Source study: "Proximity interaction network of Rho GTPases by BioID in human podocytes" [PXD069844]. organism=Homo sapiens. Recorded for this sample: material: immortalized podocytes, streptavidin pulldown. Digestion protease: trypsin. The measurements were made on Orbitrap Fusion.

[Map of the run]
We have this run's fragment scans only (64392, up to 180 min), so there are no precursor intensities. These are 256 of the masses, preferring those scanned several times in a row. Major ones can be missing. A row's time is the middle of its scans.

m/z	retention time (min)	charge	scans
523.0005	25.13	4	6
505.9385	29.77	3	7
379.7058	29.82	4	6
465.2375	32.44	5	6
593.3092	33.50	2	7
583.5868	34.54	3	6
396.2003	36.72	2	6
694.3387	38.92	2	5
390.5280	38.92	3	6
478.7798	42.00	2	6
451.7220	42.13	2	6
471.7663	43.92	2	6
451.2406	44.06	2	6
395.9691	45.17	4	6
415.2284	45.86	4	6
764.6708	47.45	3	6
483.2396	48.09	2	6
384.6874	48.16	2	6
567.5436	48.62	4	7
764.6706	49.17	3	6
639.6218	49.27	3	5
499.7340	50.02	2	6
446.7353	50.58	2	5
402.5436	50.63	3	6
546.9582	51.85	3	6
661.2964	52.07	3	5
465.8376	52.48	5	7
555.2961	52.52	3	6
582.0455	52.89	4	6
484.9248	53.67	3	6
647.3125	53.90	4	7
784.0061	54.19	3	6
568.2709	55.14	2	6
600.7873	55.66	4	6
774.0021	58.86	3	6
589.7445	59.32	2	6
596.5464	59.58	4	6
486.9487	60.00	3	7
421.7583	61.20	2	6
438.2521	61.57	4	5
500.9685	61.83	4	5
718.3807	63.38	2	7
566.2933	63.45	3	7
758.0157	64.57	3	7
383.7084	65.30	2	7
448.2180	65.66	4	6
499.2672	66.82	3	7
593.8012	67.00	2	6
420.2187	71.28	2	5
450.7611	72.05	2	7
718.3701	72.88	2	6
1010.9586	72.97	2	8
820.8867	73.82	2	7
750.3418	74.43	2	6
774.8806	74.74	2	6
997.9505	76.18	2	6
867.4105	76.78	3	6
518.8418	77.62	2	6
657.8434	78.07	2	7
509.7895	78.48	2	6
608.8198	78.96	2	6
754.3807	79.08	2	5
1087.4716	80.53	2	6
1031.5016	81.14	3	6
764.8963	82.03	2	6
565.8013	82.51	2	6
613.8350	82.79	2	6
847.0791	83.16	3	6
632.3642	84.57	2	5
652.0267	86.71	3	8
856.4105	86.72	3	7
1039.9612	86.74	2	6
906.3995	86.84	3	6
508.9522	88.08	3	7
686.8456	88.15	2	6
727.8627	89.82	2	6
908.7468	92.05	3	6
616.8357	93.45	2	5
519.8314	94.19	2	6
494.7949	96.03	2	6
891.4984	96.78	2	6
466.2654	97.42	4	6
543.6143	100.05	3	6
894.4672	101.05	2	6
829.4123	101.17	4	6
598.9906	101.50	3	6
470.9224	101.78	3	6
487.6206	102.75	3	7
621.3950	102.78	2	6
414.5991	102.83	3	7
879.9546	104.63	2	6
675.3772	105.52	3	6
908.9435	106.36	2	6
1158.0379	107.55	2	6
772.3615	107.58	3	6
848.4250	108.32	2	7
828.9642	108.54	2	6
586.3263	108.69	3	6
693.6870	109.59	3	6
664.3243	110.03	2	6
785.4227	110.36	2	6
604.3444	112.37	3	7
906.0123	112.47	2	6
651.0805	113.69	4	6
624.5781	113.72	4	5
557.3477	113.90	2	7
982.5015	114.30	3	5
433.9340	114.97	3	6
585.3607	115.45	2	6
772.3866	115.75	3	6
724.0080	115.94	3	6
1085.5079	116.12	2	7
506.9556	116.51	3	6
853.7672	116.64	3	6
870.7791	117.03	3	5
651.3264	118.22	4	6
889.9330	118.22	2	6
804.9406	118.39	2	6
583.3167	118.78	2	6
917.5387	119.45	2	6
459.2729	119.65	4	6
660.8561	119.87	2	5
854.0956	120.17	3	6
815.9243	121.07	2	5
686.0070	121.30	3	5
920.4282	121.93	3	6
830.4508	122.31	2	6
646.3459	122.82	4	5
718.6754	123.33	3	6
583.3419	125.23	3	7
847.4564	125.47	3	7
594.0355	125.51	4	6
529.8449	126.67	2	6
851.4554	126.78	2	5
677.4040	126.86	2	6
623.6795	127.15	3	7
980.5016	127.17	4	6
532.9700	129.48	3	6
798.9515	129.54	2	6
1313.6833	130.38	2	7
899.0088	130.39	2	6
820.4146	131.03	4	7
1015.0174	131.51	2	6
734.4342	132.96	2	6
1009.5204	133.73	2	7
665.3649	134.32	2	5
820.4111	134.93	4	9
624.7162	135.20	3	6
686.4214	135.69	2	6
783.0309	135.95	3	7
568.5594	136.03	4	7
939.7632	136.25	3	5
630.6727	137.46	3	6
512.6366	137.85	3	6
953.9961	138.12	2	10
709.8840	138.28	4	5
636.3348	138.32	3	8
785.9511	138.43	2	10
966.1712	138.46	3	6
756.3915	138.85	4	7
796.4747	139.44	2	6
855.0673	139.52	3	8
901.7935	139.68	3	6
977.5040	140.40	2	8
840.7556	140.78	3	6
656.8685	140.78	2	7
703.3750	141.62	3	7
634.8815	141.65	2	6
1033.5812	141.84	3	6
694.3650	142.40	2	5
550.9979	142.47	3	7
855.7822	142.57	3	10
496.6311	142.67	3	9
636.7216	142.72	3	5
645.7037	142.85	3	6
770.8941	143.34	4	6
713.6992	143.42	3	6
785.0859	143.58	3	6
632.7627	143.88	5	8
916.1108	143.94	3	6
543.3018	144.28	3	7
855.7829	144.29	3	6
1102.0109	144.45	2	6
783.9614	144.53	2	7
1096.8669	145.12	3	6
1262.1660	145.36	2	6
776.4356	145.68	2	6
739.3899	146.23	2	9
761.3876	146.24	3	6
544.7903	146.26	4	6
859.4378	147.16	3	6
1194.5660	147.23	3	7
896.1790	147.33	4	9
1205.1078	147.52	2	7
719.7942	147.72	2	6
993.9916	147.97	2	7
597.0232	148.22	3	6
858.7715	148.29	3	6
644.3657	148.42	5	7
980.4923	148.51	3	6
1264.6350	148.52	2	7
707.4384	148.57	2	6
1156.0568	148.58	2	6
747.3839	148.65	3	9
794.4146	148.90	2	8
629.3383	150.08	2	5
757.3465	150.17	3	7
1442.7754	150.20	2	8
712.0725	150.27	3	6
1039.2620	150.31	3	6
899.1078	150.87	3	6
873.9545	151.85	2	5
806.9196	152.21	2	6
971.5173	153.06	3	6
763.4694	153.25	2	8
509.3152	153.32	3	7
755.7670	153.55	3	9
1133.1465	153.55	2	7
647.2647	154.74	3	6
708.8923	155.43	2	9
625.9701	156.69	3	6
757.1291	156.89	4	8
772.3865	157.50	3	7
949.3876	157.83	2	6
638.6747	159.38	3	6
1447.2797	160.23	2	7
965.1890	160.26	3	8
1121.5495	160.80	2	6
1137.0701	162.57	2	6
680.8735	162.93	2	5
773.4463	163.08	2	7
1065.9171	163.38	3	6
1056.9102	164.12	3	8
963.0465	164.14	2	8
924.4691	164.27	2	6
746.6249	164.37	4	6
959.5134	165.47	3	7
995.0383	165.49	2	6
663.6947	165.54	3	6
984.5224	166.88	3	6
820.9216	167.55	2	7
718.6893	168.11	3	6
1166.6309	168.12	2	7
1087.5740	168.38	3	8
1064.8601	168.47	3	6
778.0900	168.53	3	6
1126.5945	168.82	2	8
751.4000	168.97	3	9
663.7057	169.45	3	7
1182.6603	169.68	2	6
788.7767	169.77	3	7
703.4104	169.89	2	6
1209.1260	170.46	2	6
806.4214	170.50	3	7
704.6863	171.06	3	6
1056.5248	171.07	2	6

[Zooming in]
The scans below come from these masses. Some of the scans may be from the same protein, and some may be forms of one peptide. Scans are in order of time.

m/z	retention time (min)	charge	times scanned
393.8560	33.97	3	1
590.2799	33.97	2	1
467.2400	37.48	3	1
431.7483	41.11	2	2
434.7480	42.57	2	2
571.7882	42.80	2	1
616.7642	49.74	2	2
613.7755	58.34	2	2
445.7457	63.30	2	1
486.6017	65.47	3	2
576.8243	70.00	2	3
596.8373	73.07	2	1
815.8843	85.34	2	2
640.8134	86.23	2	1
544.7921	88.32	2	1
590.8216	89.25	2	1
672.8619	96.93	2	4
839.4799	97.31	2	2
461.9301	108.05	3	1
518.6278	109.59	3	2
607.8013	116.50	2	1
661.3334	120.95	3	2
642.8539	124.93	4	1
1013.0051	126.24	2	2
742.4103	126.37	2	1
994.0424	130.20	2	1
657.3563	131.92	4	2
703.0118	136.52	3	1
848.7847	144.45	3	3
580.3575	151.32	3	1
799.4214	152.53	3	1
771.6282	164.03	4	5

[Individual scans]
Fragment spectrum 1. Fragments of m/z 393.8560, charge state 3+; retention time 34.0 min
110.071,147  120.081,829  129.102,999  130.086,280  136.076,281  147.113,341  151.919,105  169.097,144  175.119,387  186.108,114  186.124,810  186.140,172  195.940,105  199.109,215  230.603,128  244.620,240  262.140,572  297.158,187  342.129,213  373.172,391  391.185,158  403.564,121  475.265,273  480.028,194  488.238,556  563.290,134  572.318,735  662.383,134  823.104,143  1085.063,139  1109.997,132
Match: GKETFEPEDK (prob. 99%)
Peak annotations: 147.113 [y1]; 262.140 [y2]; 391.185 [y3]; 488.238 [y4]; 244.620 [y4++]; 186.124 [b2]; 563.290 [b5]; 129.102 [y1-H2O]; 130.086 [y1-NH3]; 373.172 [y3-H2O]; 169.097 [b2-NH3]; 297.158 [b3-H2O]; 342.129 [int PED]; 120.081 [immonium F]

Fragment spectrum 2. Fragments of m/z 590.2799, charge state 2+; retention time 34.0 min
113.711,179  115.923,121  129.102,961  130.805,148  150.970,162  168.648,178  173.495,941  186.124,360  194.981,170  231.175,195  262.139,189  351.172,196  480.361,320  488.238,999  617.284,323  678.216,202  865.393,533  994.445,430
The same neutral mass as scan 1, at another charge and at about the same time. Recurring here: that scan's b2, y2 and y4.
Match: GKETFEPEDK (prob. 99%)
Peak annotations: 262.139 [y2]; 488.238 [y4]; 617.284 [y5]; 865.393 [y7]; 994.445 [y8]; 186.124 [b2]; 129.102 [y1-H2O]

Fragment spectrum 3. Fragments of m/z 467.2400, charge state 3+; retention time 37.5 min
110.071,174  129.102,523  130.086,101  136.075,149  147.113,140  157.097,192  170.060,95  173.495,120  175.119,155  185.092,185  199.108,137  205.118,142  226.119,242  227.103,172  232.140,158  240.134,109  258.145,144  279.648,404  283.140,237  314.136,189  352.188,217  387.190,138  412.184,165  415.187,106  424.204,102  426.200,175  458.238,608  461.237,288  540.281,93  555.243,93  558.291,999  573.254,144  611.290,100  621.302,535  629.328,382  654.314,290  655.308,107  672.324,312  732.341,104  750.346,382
Match: EKADEVVAPGQEK (prob. 99%)
Peak annotations: 147.113 [y1]; 461.237 [y4]; 558.291 [y5]; 279.648 [y5++]; 629.328 [y6]; 258.145 [b2]; 573.254 [b5]; 672.324 [b6]; 129.102 [y1-H2O]; 130.086 [y1-NH3]; 387.190 [y3-NH3]; 540.281 [y5-H2O]; 240.134 [b2-H2O]; 426.200 [b4-H2O]; 555.243 [b5-H2O]; 654.314 [b6-H2O]; 226.119 [int APG]; 283.140 [int PGQ]; 412.184 [int PGQE]; 415.187 [int ADEV]

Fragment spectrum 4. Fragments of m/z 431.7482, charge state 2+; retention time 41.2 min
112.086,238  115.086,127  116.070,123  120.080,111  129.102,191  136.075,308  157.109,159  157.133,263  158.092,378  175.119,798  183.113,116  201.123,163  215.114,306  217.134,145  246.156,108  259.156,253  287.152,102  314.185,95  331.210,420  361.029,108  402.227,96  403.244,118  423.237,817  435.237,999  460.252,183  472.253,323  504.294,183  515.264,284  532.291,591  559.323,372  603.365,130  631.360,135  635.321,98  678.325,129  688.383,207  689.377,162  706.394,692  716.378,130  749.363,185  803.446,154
Match: RFVEVGR (prob. 99%)
Peak annotations: 175.119 [y1]; 331.210 [y3]; 460.252 [y4]; 559.323 [y5]; 706.394 [y6]; 403.244 [b3]; 532.291 [b4]; 631.360 [b5]; 688.383 [b6]; 157.109 [y1-H2O]; 158.092 [y1-NH3]; 215.114 [y2-NH3]; 314.185 [y3-NH3]; 287.152 [b2-NH3]; 515.264 [b4-NH3]; 504.294 [a4]; 603.365 [a5]; 423.237 [precursor-NH3++]; 112.086 [immonium R-NH3]; 120.080 [immonium F]

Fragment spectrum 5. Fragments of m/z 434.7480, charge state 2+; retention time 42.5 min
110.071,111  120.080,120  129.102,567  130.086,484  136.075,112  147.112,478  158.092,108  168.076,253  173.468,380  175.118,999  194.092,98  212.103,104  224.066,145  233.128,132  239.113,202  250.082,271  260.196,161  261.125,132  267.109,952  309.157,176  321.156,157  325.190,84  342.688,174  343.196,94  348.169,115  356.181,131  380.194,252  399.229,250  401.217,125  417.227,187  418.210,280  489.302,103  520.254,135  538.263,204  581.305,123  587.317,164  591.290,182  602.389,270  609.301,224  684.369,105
Match: (+27.99)-HTLTQIK (prob. 75%) or HT(+27.99)LTQIK (prob. 10%) or something else (prob. 15%)
These differ only in where the modification sits.
Peak annotations under the best match: 147.112 [y1]; 260.196 [y2]; 489.302 [y4]; 602.389 [y5]; 267.109 [b2]; 380.194 [b3]; 609.301 [b5]; 129.102 [y1-H2O]; 130.086 [y1-NH3]; 591.290 [b5-H2O]; 239.113 [a2]; 581.305 [a5]; 343.196 [int LTQ]; 110.071 [immonium H]

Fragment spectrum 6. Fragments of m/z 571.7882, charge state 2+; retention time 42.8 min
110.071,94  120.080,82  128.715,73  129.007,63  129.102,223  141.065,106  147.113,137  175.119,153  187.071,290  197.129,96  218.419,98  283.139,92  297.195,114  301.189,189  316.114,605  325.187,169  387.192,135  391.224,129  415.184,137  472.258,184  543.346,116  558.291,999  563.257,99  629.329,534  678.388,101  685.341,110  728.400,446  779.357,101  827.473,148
Compared with scan 3, this peptide measures about 257.14 Da lighter. Recurring here: that scan's y1, y5 and y6. Shifted by that mass: scan 3's b5 to 316.114 (b3 here), b6 to 415.184 (b4 here).
Match: ADEVVAPGQEK (prob. 99%)
Peak annotations: 147.113 [y1]; 558.291 [y5]; 629.329 [y6]; 728.400 [y7]; 827.473 [y8]; 187.071 [b2]; 316.114 [b3]; 415.184 [b4]; 129.102 [y1-H2O]; 387.192 [y3-NH3]; 283.139 [int PGQ]; 325.187 [int VAPG]

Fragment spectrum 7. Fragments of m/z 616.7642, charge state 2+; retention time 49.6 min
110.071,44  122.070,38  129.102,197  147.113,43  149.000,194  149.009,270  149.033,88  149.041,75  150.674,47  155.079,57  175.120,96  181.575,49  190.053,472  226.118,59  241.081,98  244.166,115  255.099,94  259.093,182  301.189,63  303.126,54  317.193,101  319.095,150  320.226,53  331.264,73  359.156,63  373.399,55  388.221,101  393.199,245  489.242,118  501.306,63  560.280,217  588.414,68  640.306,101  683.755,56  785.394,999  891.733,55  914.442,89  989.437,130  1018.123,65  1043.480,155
Match: (+42.01)-M(+15.99)EEPQAGDAAR (prob. 99%)
Peak annotations: 175.120 [y1]; 317.193 [y3]; 489.242 [y5]; 560.280 [y6]; 785.394 [y8]; 393.199 [y8++]; 914.442 [y9]; 1043.480 [y10]; 190.053 [b1]; 319.095 [b2]; 255.099 [b2-CH4SO]; 226.118 [int PQ]; 241.081 [int EE-H2O]; 259.093 [int EE]

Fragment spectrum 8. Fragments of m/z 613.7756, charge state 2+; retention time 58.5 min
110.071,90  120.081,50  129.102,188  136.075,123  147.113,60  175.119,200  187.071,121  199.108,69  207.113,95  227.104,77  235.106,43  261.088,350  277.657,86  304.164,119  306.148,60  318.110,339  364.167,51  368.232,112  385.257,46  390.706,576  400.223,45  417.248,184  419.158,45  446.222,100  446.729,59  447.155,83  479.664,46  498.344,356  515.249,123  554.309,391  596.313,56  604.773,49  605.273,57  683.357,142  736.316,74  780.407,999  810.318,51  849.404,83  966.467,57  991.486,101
Match: YN(-17.03)GEPEHIER (prob. 70%) or something else (prob. 30%)
Peak annotations: 175.119 [y1]; 304.164 [y2]; 417.248 [y3]; 554.309 [y4]; 683.357 [y5]; 780.407 [y6]; 390.706 [y6++]; 966.467 [y8]; 261.088 [b2]; 318.110 [b3]; 447.155 [b4]; 810.318 [b7]; 400.223 [y3-NH3]; 446.222 [y7-H2O++]; 419.158 [a4]; 604.773 [precursor-H2O++]; 605.273 [precursor-NH3++]; 187.071 [int GE]; 199.108 [int EP-CO]; 227.104 [int EP]; 364.167 [int PEH]; 110.071 [immonium H]; 136.075 [immonium Y]

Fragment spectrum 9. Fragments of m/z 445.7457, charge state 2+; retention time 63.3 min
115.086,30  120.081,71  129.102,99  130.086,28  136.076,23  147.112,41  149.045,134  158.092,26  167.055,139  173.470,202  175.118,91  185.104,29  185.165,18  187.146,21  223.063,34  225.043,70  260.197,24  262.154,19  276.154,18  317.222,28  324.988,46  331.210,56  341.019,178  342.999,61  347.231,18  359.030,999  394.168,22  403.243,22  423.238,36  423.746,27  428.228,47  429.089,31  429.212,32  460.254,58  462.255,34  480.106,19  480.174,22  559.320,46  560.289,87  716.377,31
Compared with scan 4, the neutral mass is about 28.00 Da heavier. Recurring here: that scan's y1, y3, y4 and y5. Shifted by that mass: scan 4's b4 to 560.289, b6 to 716.377.
Match: (+27.99)-RFVEVGR (prob. 80%) or something else (prob. 20%)
Peak annotations: 175.118 [y1]; 331.210 [y3]; 460.254 [y4]; 559.320 [y5]; 185.104 [b1]; 560.289 [b4]; 716.377 [b6]; 158.092 [y1-NH3]; 403.243 [a3]; 120.081 [immonium F]

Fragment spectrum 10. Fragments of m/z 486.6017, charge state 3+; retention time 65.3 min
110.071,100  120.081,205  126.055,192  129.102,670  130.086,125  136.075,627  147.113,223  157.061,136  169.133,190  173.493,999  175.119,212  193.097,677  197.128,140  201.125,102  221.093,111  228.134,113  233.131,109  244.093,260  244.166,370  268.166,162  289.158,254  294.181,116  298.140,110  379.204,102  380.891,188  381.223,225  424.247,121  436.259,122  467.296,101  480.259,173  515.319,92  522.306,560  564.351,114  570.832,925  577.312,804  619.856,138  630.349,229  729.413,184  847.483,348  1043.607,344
Match: GYPPPVAAKPTFGR (prob. 99%)
Peak annotations: 175.119 [y1]; 480.259 [y4]; 577.312 [y5]; 289.158 [y5++]; 847.483 [y8]; 424.247 [y8++]; 1043.607 [y10]; 522.306 [y10++]; 570.832 [y11++]; 380.891 [y11+++]; 221.093 [b2]; 193.097 [a2]; 169.133 [int PV-CO]; 197.128 [int PV]; 268.166 [int PVA]; 294.181 [int PPV]; 436.259 [int PPVAA]; 467.296 [int PVAAK]; 564.351 [int PPVAAK]; 120.081 [immonium F]; 136.075 [immonium Y]; 381.223 [y11+++ M+1]

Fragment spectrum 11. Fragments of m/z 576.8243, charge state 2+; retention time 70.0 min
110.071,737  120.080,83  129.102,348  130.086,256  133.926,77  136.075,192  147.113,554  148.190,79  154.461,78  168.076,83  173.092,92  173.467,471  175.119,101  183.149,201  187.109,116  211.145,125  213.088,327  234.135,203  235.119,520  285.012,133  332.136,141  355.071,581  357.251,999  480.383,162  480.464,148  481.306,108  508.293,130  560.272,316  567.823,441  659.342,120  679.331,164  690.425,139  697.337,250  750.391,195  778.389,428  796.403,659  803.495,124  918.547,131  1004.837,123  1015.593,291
Match: HPDIYAVPIK (prob. 99%)
Peak annotations: 147.113 [y1]; 357.251 [y3]; 690.425 [y6]; 803.495 [y7]; 918.547 [y8]; 1015.593 [y9]; 508.293 [y9++]; 235.119 [b2]; 697.337 [b6]; 796.403 [b7]; 129.102 [y1-H2O]; 130.086 [y1-NH3]; 332.136 [b3-H2O]; 679.331 [b6-H2O]; 778.389 [b7-H2O]; 567.823 [precursor-H2O++]; 183.149 [int PI-CO]; 211.145 [int PI]; 213.088 [int PD]; 560.272 [int PDIYA]; 659.342 [int PDIYAV]; 110.071 [immonium H]; 136.075 [immonium Y]

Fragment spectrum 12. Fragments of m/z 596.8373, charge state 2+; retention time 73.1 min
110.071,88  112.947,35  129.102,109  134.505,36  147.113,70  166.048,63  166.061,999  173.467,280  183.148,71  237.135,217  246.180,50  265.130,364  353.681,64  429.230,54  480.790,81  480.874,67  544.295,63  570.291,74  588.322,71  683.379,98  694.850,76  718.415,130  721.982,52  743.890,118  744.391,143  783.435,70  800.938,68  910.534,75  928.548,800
Match: (+27.99)-HVPLSGSQIVK (prob. 90%)
Peak annotations: 147.113 [y1]; 246.180 [y2]; 718.415 [y7]; 928.548 [y9]; 166.061 [b1]; 265.130 [b2]; 353.681 [b7++]; 129.102 [y1-H2O]; 910.534 [y9-H2O]; 544.295 [b5-H2O]; 237.135 [a2]; 588.322 [precursor-NH3++]; 570.291 [int PLSGSQ]; 110.071 [immonium H]

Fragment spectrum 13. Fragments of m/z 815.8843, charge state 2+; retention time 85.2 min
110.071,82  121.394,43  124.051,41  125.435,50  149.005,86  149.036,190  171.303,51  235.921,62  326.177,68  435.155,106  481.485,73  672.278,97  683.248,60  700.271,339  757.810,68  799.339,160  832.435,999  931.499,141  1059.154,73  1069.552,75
Match: no confident match

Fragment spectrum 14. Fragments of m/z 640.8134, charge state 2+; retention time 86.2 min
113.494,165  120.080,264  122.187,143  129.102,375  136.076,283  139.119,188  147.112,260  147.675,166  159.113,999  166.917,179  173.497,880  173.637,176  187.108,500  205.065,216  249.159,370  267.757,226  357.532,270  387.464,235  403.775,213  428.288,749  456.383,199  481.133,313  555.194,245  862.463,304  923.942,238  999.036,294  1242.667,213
Match: SVAC(+58.01)DVGYPALK (prob. 90%)
Peak annotations: 147.112 [y1]; 428.288 [y4]; 862.463 [y8]; 187.108 [b2]; 129.102 [y1-H2O]; 159.113 [a2]; 136.076 [immonium Y]

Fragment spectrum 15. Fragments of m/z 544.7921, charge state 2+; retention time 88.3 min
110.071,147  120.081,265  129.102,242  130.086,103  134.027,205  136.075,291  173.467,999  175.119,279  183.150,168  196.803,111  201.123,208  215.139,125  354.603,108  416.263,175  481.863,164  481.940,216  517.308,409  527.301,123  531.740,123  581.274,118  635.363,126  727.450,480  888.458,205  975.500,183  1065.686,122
Match: LSC(+58.01)PITALGR (prob. 99%)
Peak annotations: 175.119 [y1]; 416.263 [y4]; 517.308 [y5]; 727.450 [y7]; 888.458 [y8]; 975.500 [y9]; 201.123 [b2]

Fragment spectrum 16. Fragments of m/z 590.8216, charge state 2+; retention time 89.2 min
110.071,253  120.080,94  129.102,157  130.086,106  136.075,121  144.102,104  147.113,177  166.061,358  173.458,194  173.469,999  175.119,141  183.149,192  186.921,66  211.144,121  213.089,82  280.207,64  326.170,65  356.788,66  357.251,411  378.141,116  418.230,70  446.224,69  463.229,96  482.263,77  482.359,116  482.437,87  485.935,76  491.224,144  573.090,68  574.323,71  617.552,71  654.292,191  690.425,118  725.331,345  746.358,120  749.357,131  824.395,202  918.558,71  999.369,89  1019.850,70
Compared with scan 11, the neutral mass is about 27.99 Da heavier. The peaks in common include that scan's y1, y3 and y6. Moved by the same mass: that scan's b6 to 725.331, b7 to 824.395.
Match: (+27.99)-HPDIYAVPIK (prob. 90%)
Peak annotations: 147.113 [y1]; 357.251 [y3]; 690.425 [y6]; 166.061 [b1]; 378.141 [b3]; 491.224 [b4]; 654.292 [b5]; 725.331 [b6]; 824.395 [b7]; 129.102 [y1-H2O]; 130.086 [y1-NH3]; 463.229 [a4]; 183.149 [int PI-CO]; 211.144 [int PI]; 213.089 [int PD]; 326.170 [int PDI]; 110.071 [immonium H]; 136.075 [immonium Y]

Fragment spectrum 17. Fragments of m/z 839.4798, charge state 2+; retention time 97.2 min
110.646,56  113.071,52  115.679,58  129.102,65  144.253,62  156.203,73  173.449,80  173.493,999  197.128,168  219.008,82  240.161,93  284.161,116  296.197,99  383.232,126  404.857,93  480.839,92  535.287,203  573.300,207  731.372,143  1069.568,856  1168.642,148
Match: LLSPVVPQISAPQSNK (prob. 90%)
Peak annotations: 573.300 [y5]; 731.372 [y7]; 1069.568 [y10]; 535.287 [y10++]; 1168.642 [y11]; 129.102 [y1-H2O]; 296.197 [b3-H2O]; 197.128 [int PV]; 284.161 [int SPV]; 383.232 [int SPVV]

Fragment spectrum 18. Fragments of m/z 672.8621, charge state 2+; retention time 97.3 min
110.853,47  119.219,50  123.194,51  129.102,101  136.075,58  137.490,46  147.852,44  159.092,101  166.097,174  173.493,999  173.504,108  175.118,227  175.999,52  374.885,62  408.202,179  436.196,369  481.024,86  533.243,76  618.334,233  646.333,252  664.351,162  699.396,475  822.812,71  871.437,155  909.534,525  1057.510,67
Match: RPSRC(+58.01)TGGVVVR (prob. 35%) or something else (prob. 65%)
Peak annotations: 175.118 [y1]; 664.351 [precursor-NH3++]

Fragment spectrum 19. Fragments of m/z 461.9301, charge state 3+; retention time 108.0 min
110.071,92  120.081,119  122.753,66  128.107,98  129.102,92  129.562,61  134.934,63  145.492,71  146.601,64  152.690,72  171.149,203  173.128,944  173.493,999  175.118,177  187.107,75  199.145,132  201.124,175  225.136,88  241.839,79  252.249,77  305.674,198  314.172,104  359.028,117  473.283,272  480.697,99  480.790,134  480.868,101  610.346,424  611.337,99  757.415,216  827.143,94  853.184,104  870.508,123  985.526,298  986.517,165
Match: SIVVDLFHGQLR (prob. 99%)
Peak annotations: 175.118 [y1]; 473.283 [y4]; 610.346 [y5]; 305.674 [y5++]; 757.415 [y6]; 870.508 [y7]; 985.526 [y8]; 201.124 [b2]; 173.128 [a2]; 171.149 [int VV-CO]; 199.145 [int VV]; 314.172 [int VVD]; 110.071 [immonium H]; 120.081 [immonium F]

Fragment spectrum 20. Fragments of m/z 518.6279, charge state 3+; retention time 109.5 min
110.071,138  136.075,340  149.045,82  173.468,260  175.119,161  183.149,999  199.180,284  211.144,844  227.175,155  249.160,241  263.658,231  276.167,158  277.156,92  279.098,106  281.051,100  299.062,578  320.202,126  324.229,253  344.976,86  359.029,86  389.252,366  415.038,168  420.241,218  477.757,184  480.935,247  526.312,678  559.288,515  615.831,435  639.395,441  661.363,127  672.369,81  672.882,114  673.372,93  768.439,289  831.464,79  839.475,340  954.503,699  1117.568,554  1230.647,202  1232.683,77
Match: IPLLYDAEIHLTR (prob. 99%)
Peak annotations: 175.119 [y1]; 276.167 [y2]; 389.252 [y3]; 526.312 [y4]; 263.658 [y4++]; 639.395 [y5]; 320.202 [y5++]; 768.439 [y6]; 839.475 [y7]; 420.241 [y7++]; 954.503 [y8]; 477.757 [y8++]; 1117.568 [y9]; 559.288 [y9++]; 1230.647 [y10]; 615.831 [y10++]; 672.369 [y11++]; 480.935 [y12+++]; 211.144 [b2]; 324.229 [b3]; 183.149 [a2]; 199.180 [int LL-CO]; 227.175 [int LL]; 249.160 [int LY-CO]; 277.156 [int LY]; 279.098 [int YD]; 110.071 [immonium H]; 136.075 [immonium Y]

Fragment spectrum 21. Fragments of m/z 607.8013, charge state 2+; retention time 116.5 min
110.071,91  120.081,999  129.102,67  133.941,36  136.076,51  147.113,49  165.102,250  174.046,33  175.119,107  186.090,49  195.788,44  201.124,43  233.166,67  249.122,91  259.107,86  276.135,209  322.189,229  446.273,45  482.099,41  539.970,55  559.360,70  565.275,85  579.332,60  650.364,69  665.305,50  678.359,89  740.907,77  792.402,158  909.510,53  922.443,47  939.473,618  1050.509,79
Match: FQFNLQDFR (prob. 99%)
Peak annotations: 175.119 [y1]; 322.189 [y2]; 565.275 [y4]; 678.359 [y5]; 792.402 [y6]; 939.473 [y7]; 276.135 [b2]; 922.443 [y7-NH3]; 1050.509 [y8-NH3]; 259.107 [b2-NH3]; 120.081 [immonium F]

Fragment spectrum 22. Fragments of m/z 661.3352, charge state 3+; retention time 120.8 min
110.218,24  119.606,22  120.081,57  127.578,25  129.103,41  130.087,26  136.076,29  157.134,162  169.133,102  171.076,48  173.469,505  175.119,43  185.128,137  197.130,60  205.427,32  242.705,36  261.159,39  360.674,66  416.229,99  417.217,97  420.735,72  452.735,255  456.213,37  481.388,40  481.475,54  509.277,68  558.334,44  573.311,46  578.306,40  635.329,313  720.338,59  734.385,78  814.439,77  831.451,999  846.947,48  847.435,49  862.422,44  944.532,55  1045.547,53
Match: no confident match

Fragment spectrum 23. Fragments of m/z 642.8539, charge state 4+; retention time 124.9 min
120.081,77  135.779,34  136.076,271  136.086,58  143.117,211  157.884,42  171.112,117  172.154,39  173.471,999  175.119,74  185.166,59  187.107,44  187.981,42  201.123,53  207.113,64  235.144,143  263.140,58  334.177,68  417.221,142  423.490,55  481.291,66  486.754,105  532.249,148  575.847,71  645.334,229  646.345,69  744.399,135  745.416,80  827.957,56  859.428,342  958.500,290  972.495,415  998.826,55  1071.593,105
Match: VAYVSFGPHAGKLVAIVDVIDQNR (prob. 90%)
Peak annotations: 175.119 [y1]; 417.221 [y3]; 532.249 [y4]; 645.334 [y5]; 744.399 [y6]; 859.428 [y7]; 958.500 [y8]; 1071.593 [y9]; 171.112 [b2]; 334.177 [b3]; 143.117 [a2]; 187.107 [int VS]; 235.144 [int YV-CO]; 263.140 [int YV]; 120.081 [immonium F]; 136.076 [immonium Y]

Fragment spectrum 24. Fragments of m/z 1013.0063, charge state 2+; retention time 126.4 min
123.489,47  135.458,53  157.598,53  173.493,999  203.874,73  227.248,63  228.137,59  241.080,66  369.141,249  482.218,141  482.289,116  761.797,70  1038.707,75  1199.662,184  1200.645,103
Match: (-17.03)-QEQINTEPLEDTVLSPTK (prob. 60%) or something else (prob. 40%)
Peak annotations: 1199.662 [y11]; 241.080 [b2]; 369.141 [b3]; 482.218 [b4]

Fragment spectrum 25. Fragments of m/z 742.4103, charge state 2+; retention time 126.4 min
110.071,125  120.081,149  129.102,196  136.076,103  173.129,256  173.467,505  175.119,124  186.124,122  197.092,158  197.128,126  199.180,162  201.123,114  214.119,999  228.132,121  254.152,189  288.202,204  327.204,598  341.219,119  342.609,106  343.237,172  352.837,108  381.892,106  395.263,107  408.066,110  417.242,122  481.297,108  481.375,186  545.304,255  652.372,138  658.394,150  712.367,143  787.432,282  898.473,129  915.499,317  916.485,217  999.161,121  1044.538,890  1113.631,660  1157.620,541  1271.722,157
Match: VNLLEQELQELR (prob. 99%)
Peak annotations: 175.119 [y1]; 288.202 [y2]; 417.242 [y3]; 545.304 [y4]; 658.394 [y5]; 787.432 [y6]; 915.499 [y7]; 1044.538 [y8]; 1157.620 [y9]; 214.119 [b2]; 327.204 [b3]; 898.473 [y7-NH3]; 197.092 [b2-NH3]; 186.124 [a2]; 341.219 [int NLL]

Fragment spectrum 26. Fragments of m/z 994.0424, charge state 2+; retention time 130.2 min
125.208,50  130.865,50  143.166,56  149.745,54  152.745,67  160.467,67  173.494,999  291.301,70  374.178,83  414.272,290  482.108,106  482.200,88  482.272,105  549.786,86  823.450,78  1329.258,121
Match: LC(+58.01)VVATNVAETSLTIPGIK (prob. 60%) or something else (prob. 40%)
Peak annotations: 414.272 [y4]; 374.178 [b3]

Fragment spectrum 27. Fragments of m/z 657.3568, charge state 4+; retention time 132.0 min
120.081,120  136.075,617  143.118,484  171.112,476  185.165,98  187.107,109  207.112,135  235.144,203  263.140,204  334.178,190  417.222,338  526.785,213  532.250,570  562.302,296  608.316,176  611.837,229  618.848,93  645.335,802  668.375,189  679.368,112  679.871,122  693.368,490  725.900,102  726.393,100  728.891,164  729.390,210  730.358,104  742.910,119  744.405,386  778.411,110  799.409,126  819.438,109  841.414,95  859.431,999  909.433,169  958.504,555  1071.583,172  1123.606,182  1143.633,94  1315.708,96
Match: VAYVSFGPHAGK(+58.01)LVAIVDVIDQNR (prob. 35%) or something else (prob. 65%)
Peak annotations: 417.222 [y3]; 532.250 [y4]; 645.335 [y5]; 744.405 [y6]; 859.431 [y7]; 958.504 [y8]; 1071.583 [y9]; 819.438 [y22+++]; 171.112 [b2]; 334.178 [b3]; 693.368 [b13++]; 742.910 [b14++]; 726.393 [y6-H2O]; 841.414 [y7-H2O]; 143.118 [a2]; 187.107 [int VS]; 235.144 [int YV-CO]; 263.140 [int YV]; 120.081 [immonium F]; 136.075 [immonium Y]

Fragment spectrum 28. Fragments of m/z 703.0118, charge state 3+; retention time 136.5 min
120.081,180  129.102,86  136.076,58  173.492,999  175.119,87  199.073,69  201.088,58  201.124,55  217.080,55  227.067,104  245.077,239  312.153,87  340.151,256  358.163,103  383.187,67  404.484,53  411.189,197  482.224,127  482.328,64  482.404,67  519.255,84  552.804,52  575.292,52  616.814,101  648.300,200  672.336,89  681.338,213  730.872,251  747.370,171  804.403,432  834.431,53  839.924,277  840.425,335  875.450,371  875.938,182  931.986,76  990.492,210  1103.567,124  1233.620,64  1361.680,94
Match: EDLAAFVEELDKVESQER (prob. 99%)
Peak annotations: 175.119 [y1]; 519.255 [y4]; 648.300 [y5]; 747.370 [y6]; 990.492 [y8]; 1103.567 [y9]; 616.814 [y10++]; 1361.680 [y11]; 681.338 [y11++]; 730.872 [y12++]; 804.403 [y13++]; 839.924 [y14++]; 931.986 [y16++]; 245.077 [b2]; 358.163 [b3]; 672.336 [y11-H2O++]; 227.067 [b2-H2O]; 340.151 [b3-H2O]; 411.189 [b4-H2O]; 482.224 [b5-H2O]; 217.080 [a2]; 120.081 [immonium F]; 840.425 [y14++ M+1]

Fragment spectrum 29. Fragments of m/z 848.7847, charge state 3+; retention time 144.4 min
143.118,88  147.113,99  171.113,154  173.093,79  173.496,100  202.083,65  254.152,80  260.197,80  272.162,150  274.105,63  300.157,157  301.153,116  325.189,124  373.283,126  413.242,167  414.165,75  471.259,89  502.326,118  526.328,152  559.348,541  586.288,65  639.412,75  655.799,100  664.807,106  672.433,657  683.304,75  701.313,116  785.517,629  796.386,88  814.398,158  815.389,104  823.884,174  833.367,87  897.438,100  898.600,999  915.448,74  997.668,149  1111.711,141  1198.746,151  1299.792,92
Match: VATAQDDITGDGTTSNVLIIGELLK (prob. 99%)
Peak annotations: 147.113 [y1]; 260.197 [y2]; 373.283 [y3]; 502.326 [y4]; 559.348 [y5]; 672.433 [y6]; 785.517 [y7]; 898.600 [y8]; 997.668 [y9]; 1111.711 [y10]; 1198.746 [y11]; 1299.792 [y12]; 171.113 [b2]; 272.162 [b3]; 471.259 [b5]; 586.288 [b6]; 701.313 [b7]; 814.398 [b8]; 915.448 [b9]; 254.152 [b3-H2O]; 325.189 [b4-H2O]; 683.304 [b7-H2O]; 796.386 [b8-H2O]; 897.438 [b9-H2O]; 143.118 [a2]; 173.093 [int AT]; 202.083 [int SN]; 274.105 [int TGD]; 300.157 [int IGE]; 301.153 [int TAQ]; 413.242 [int IIGE]

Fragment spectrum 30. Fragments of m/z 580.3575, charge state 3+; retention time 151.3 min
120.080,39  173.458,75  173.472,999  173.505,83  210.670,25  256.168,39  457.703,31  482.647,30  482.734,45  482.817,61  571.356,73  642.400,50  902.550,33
Match: LAAVQLLQFLAPK(+58.01)IR (prob. 35%) or something else (prob. 65%)
Peak annotations: 571.356 [y4]; 642.400 [y5]; 902.550 [y7]; 256.168 [b3]; 120.080 [immonium F]

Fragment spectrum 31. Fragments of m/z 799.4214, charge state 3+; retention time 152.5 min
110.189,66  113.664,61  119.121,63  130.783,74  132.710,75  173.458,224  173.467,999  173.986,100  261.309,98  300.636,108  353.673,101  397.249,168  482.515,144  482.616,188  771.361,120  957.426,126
Match: LPSVLISSVSTLLEADLGQHC(+58.01)R (prob. 60%) or something else (prob. 40%)
Peak annotations: 771.361 [y6]; 957.426 [y8]; 397.249 [b4]

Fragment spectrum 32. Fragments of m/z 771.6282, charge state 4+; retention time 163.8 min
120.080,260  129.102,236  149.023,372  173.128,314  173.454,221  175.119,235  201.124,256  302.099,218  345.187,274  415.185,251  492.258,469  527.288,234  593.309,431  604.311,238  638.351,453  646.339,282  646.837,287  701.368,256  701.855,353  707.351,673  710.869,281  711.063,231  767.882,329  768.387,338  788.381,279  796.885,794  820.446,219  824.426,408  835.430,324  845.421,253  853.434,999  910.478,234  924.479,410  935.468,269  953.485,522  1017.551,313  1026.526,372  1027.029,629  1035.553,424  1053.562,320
Match: no peptide assigned

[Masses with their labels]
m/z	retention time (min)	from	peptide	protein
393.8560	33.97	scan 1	GKETFEPEDK	POLR1G
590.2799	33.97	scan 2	GKETFEPEDK	POLR1G
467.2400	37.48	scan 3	EKADEVVAPGQEK	DHX37
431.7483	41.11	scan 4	RFVEVGR	RPL14
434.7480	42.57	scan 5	(+27.99)-HTLTQIK (site uncertain)	CCT6A
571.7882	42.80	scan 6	ADEVVAPGQEK	DHX37
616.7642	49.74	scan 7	(+42.01)-M(+15.99)EEPQAGDAAR	POLR1G
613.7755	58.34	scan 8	YN(-17.03)GEPEHIER (uncertain)	LBR, if the peptide is right
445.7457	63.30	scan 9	(+27.99)-RFVEVGR (uncertain)	RPL14, if the peptide is right
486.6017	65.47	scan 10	GYPPPVAAKPTFGR	TJP2
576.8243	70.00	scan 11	HPDIYAVPIK	TJP2
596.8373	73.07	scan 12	(+27.99)-HVPLSGSQIVK	POLR1G
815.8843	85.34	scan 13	not assigned	-
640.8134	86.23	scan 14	SVAC(+58.01)DVGYPALK	ITGA2
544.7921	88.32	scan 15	LSC(+58.01)PITALGR	DHX37
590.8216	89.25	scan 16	(+27.99)-HPDIYAVPIK	TJP2
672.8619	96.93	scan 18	RPSRC(+58.01)TGGVVVR (only a guess)	-
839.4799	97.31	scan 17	LLSPVVPQISAPQSNK	NUP93
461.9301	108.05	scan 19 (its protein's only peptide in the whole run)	SIVVDLFHGQLR	USP32 (rests on one peptide)
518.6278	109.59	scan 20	IPLLYDAEIHLTR	ITGA2
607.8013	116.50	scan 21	FQFNLQDFR	PKN2
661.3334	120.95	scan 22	not assigned	-
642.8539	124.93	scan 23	VAYVSFGPHAGKLVAIVDVIDQNR	RPL14
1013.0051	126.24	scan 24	(-17.03)-QEQINTEPLEDTVLSPTK (uncertain)	POLR1G, if the peptide is right
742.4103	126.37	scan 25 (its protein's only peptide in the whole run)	VNLLEQELQELR	LZTS1 (rests on one peptide)
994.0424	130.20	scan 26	LC(+58.01)VVATNVAETSLTIPGIK (uncertain)	DHX37, if the peptide is right
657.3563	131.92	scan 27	VAYVSFGPHAGK(+58.01)LVAIVDVIDQNR (only a guess)	RPL14, if the peptide is right
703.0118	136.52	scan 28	EDLAAFVEELDKVESQER	TOP2B
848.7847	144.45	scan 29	VATAQDDITGDGTTSNVLIIGELLK	CCT6A
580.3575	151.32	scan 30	LAAVQLLQFLAPK(+58.01)IR (only a guess)	TEX10, if the peptide is right
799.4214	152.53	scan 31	LPSVLISSVSTLLEADLGQHC(+58.01)R (uncertain)	URB2, if the peptide is right
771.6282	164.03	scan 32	not assigned	-

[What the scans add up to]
- Scans 1, 2, 7 and 12: 3 peptides of DNA-directed RNA polymerase I subunit RPA34 (POLR1G, O15446). These scans cover residues 1-11, 60-70 and 258-267 of its 510 residues. Scan 24 may belong here too.
- Scans 3, 6 and 15: 3 peptides of Probable ATP-dependent RNA helicase DHX37 (DHX37, Q8IY37). These scans cover residues 130-142 and 764-773 of its 1157 residues. Scan 26 may belong here too.
- Scans 4 and 23: 2 peptides of Large ribosomal subunit protein eL14 (RPL14, P50914). These scans cover residues 5-35 of its 215 residues. Scans 9 and 27 may belong here too.
- Scans 5 and 29: 2 peptides of T-complex protein 1 subunit zeta (CCT6A, P40227). These scans cover residues 80-104 and 382-388 of its 531 residues.
- Scans 10, 11 and 16: 2 peptides of Tight junction protein 2 (TJP2, Q9UDY2). These scans cover residues 1034-1047 and 1114-1123 of its 1190 residues.
- Scans 14 and 20: 2 peptides of Integrin alpha-2 (ITGA2, P17301). These scans cover residues 873-884 and 930-942 of its 1181 residues.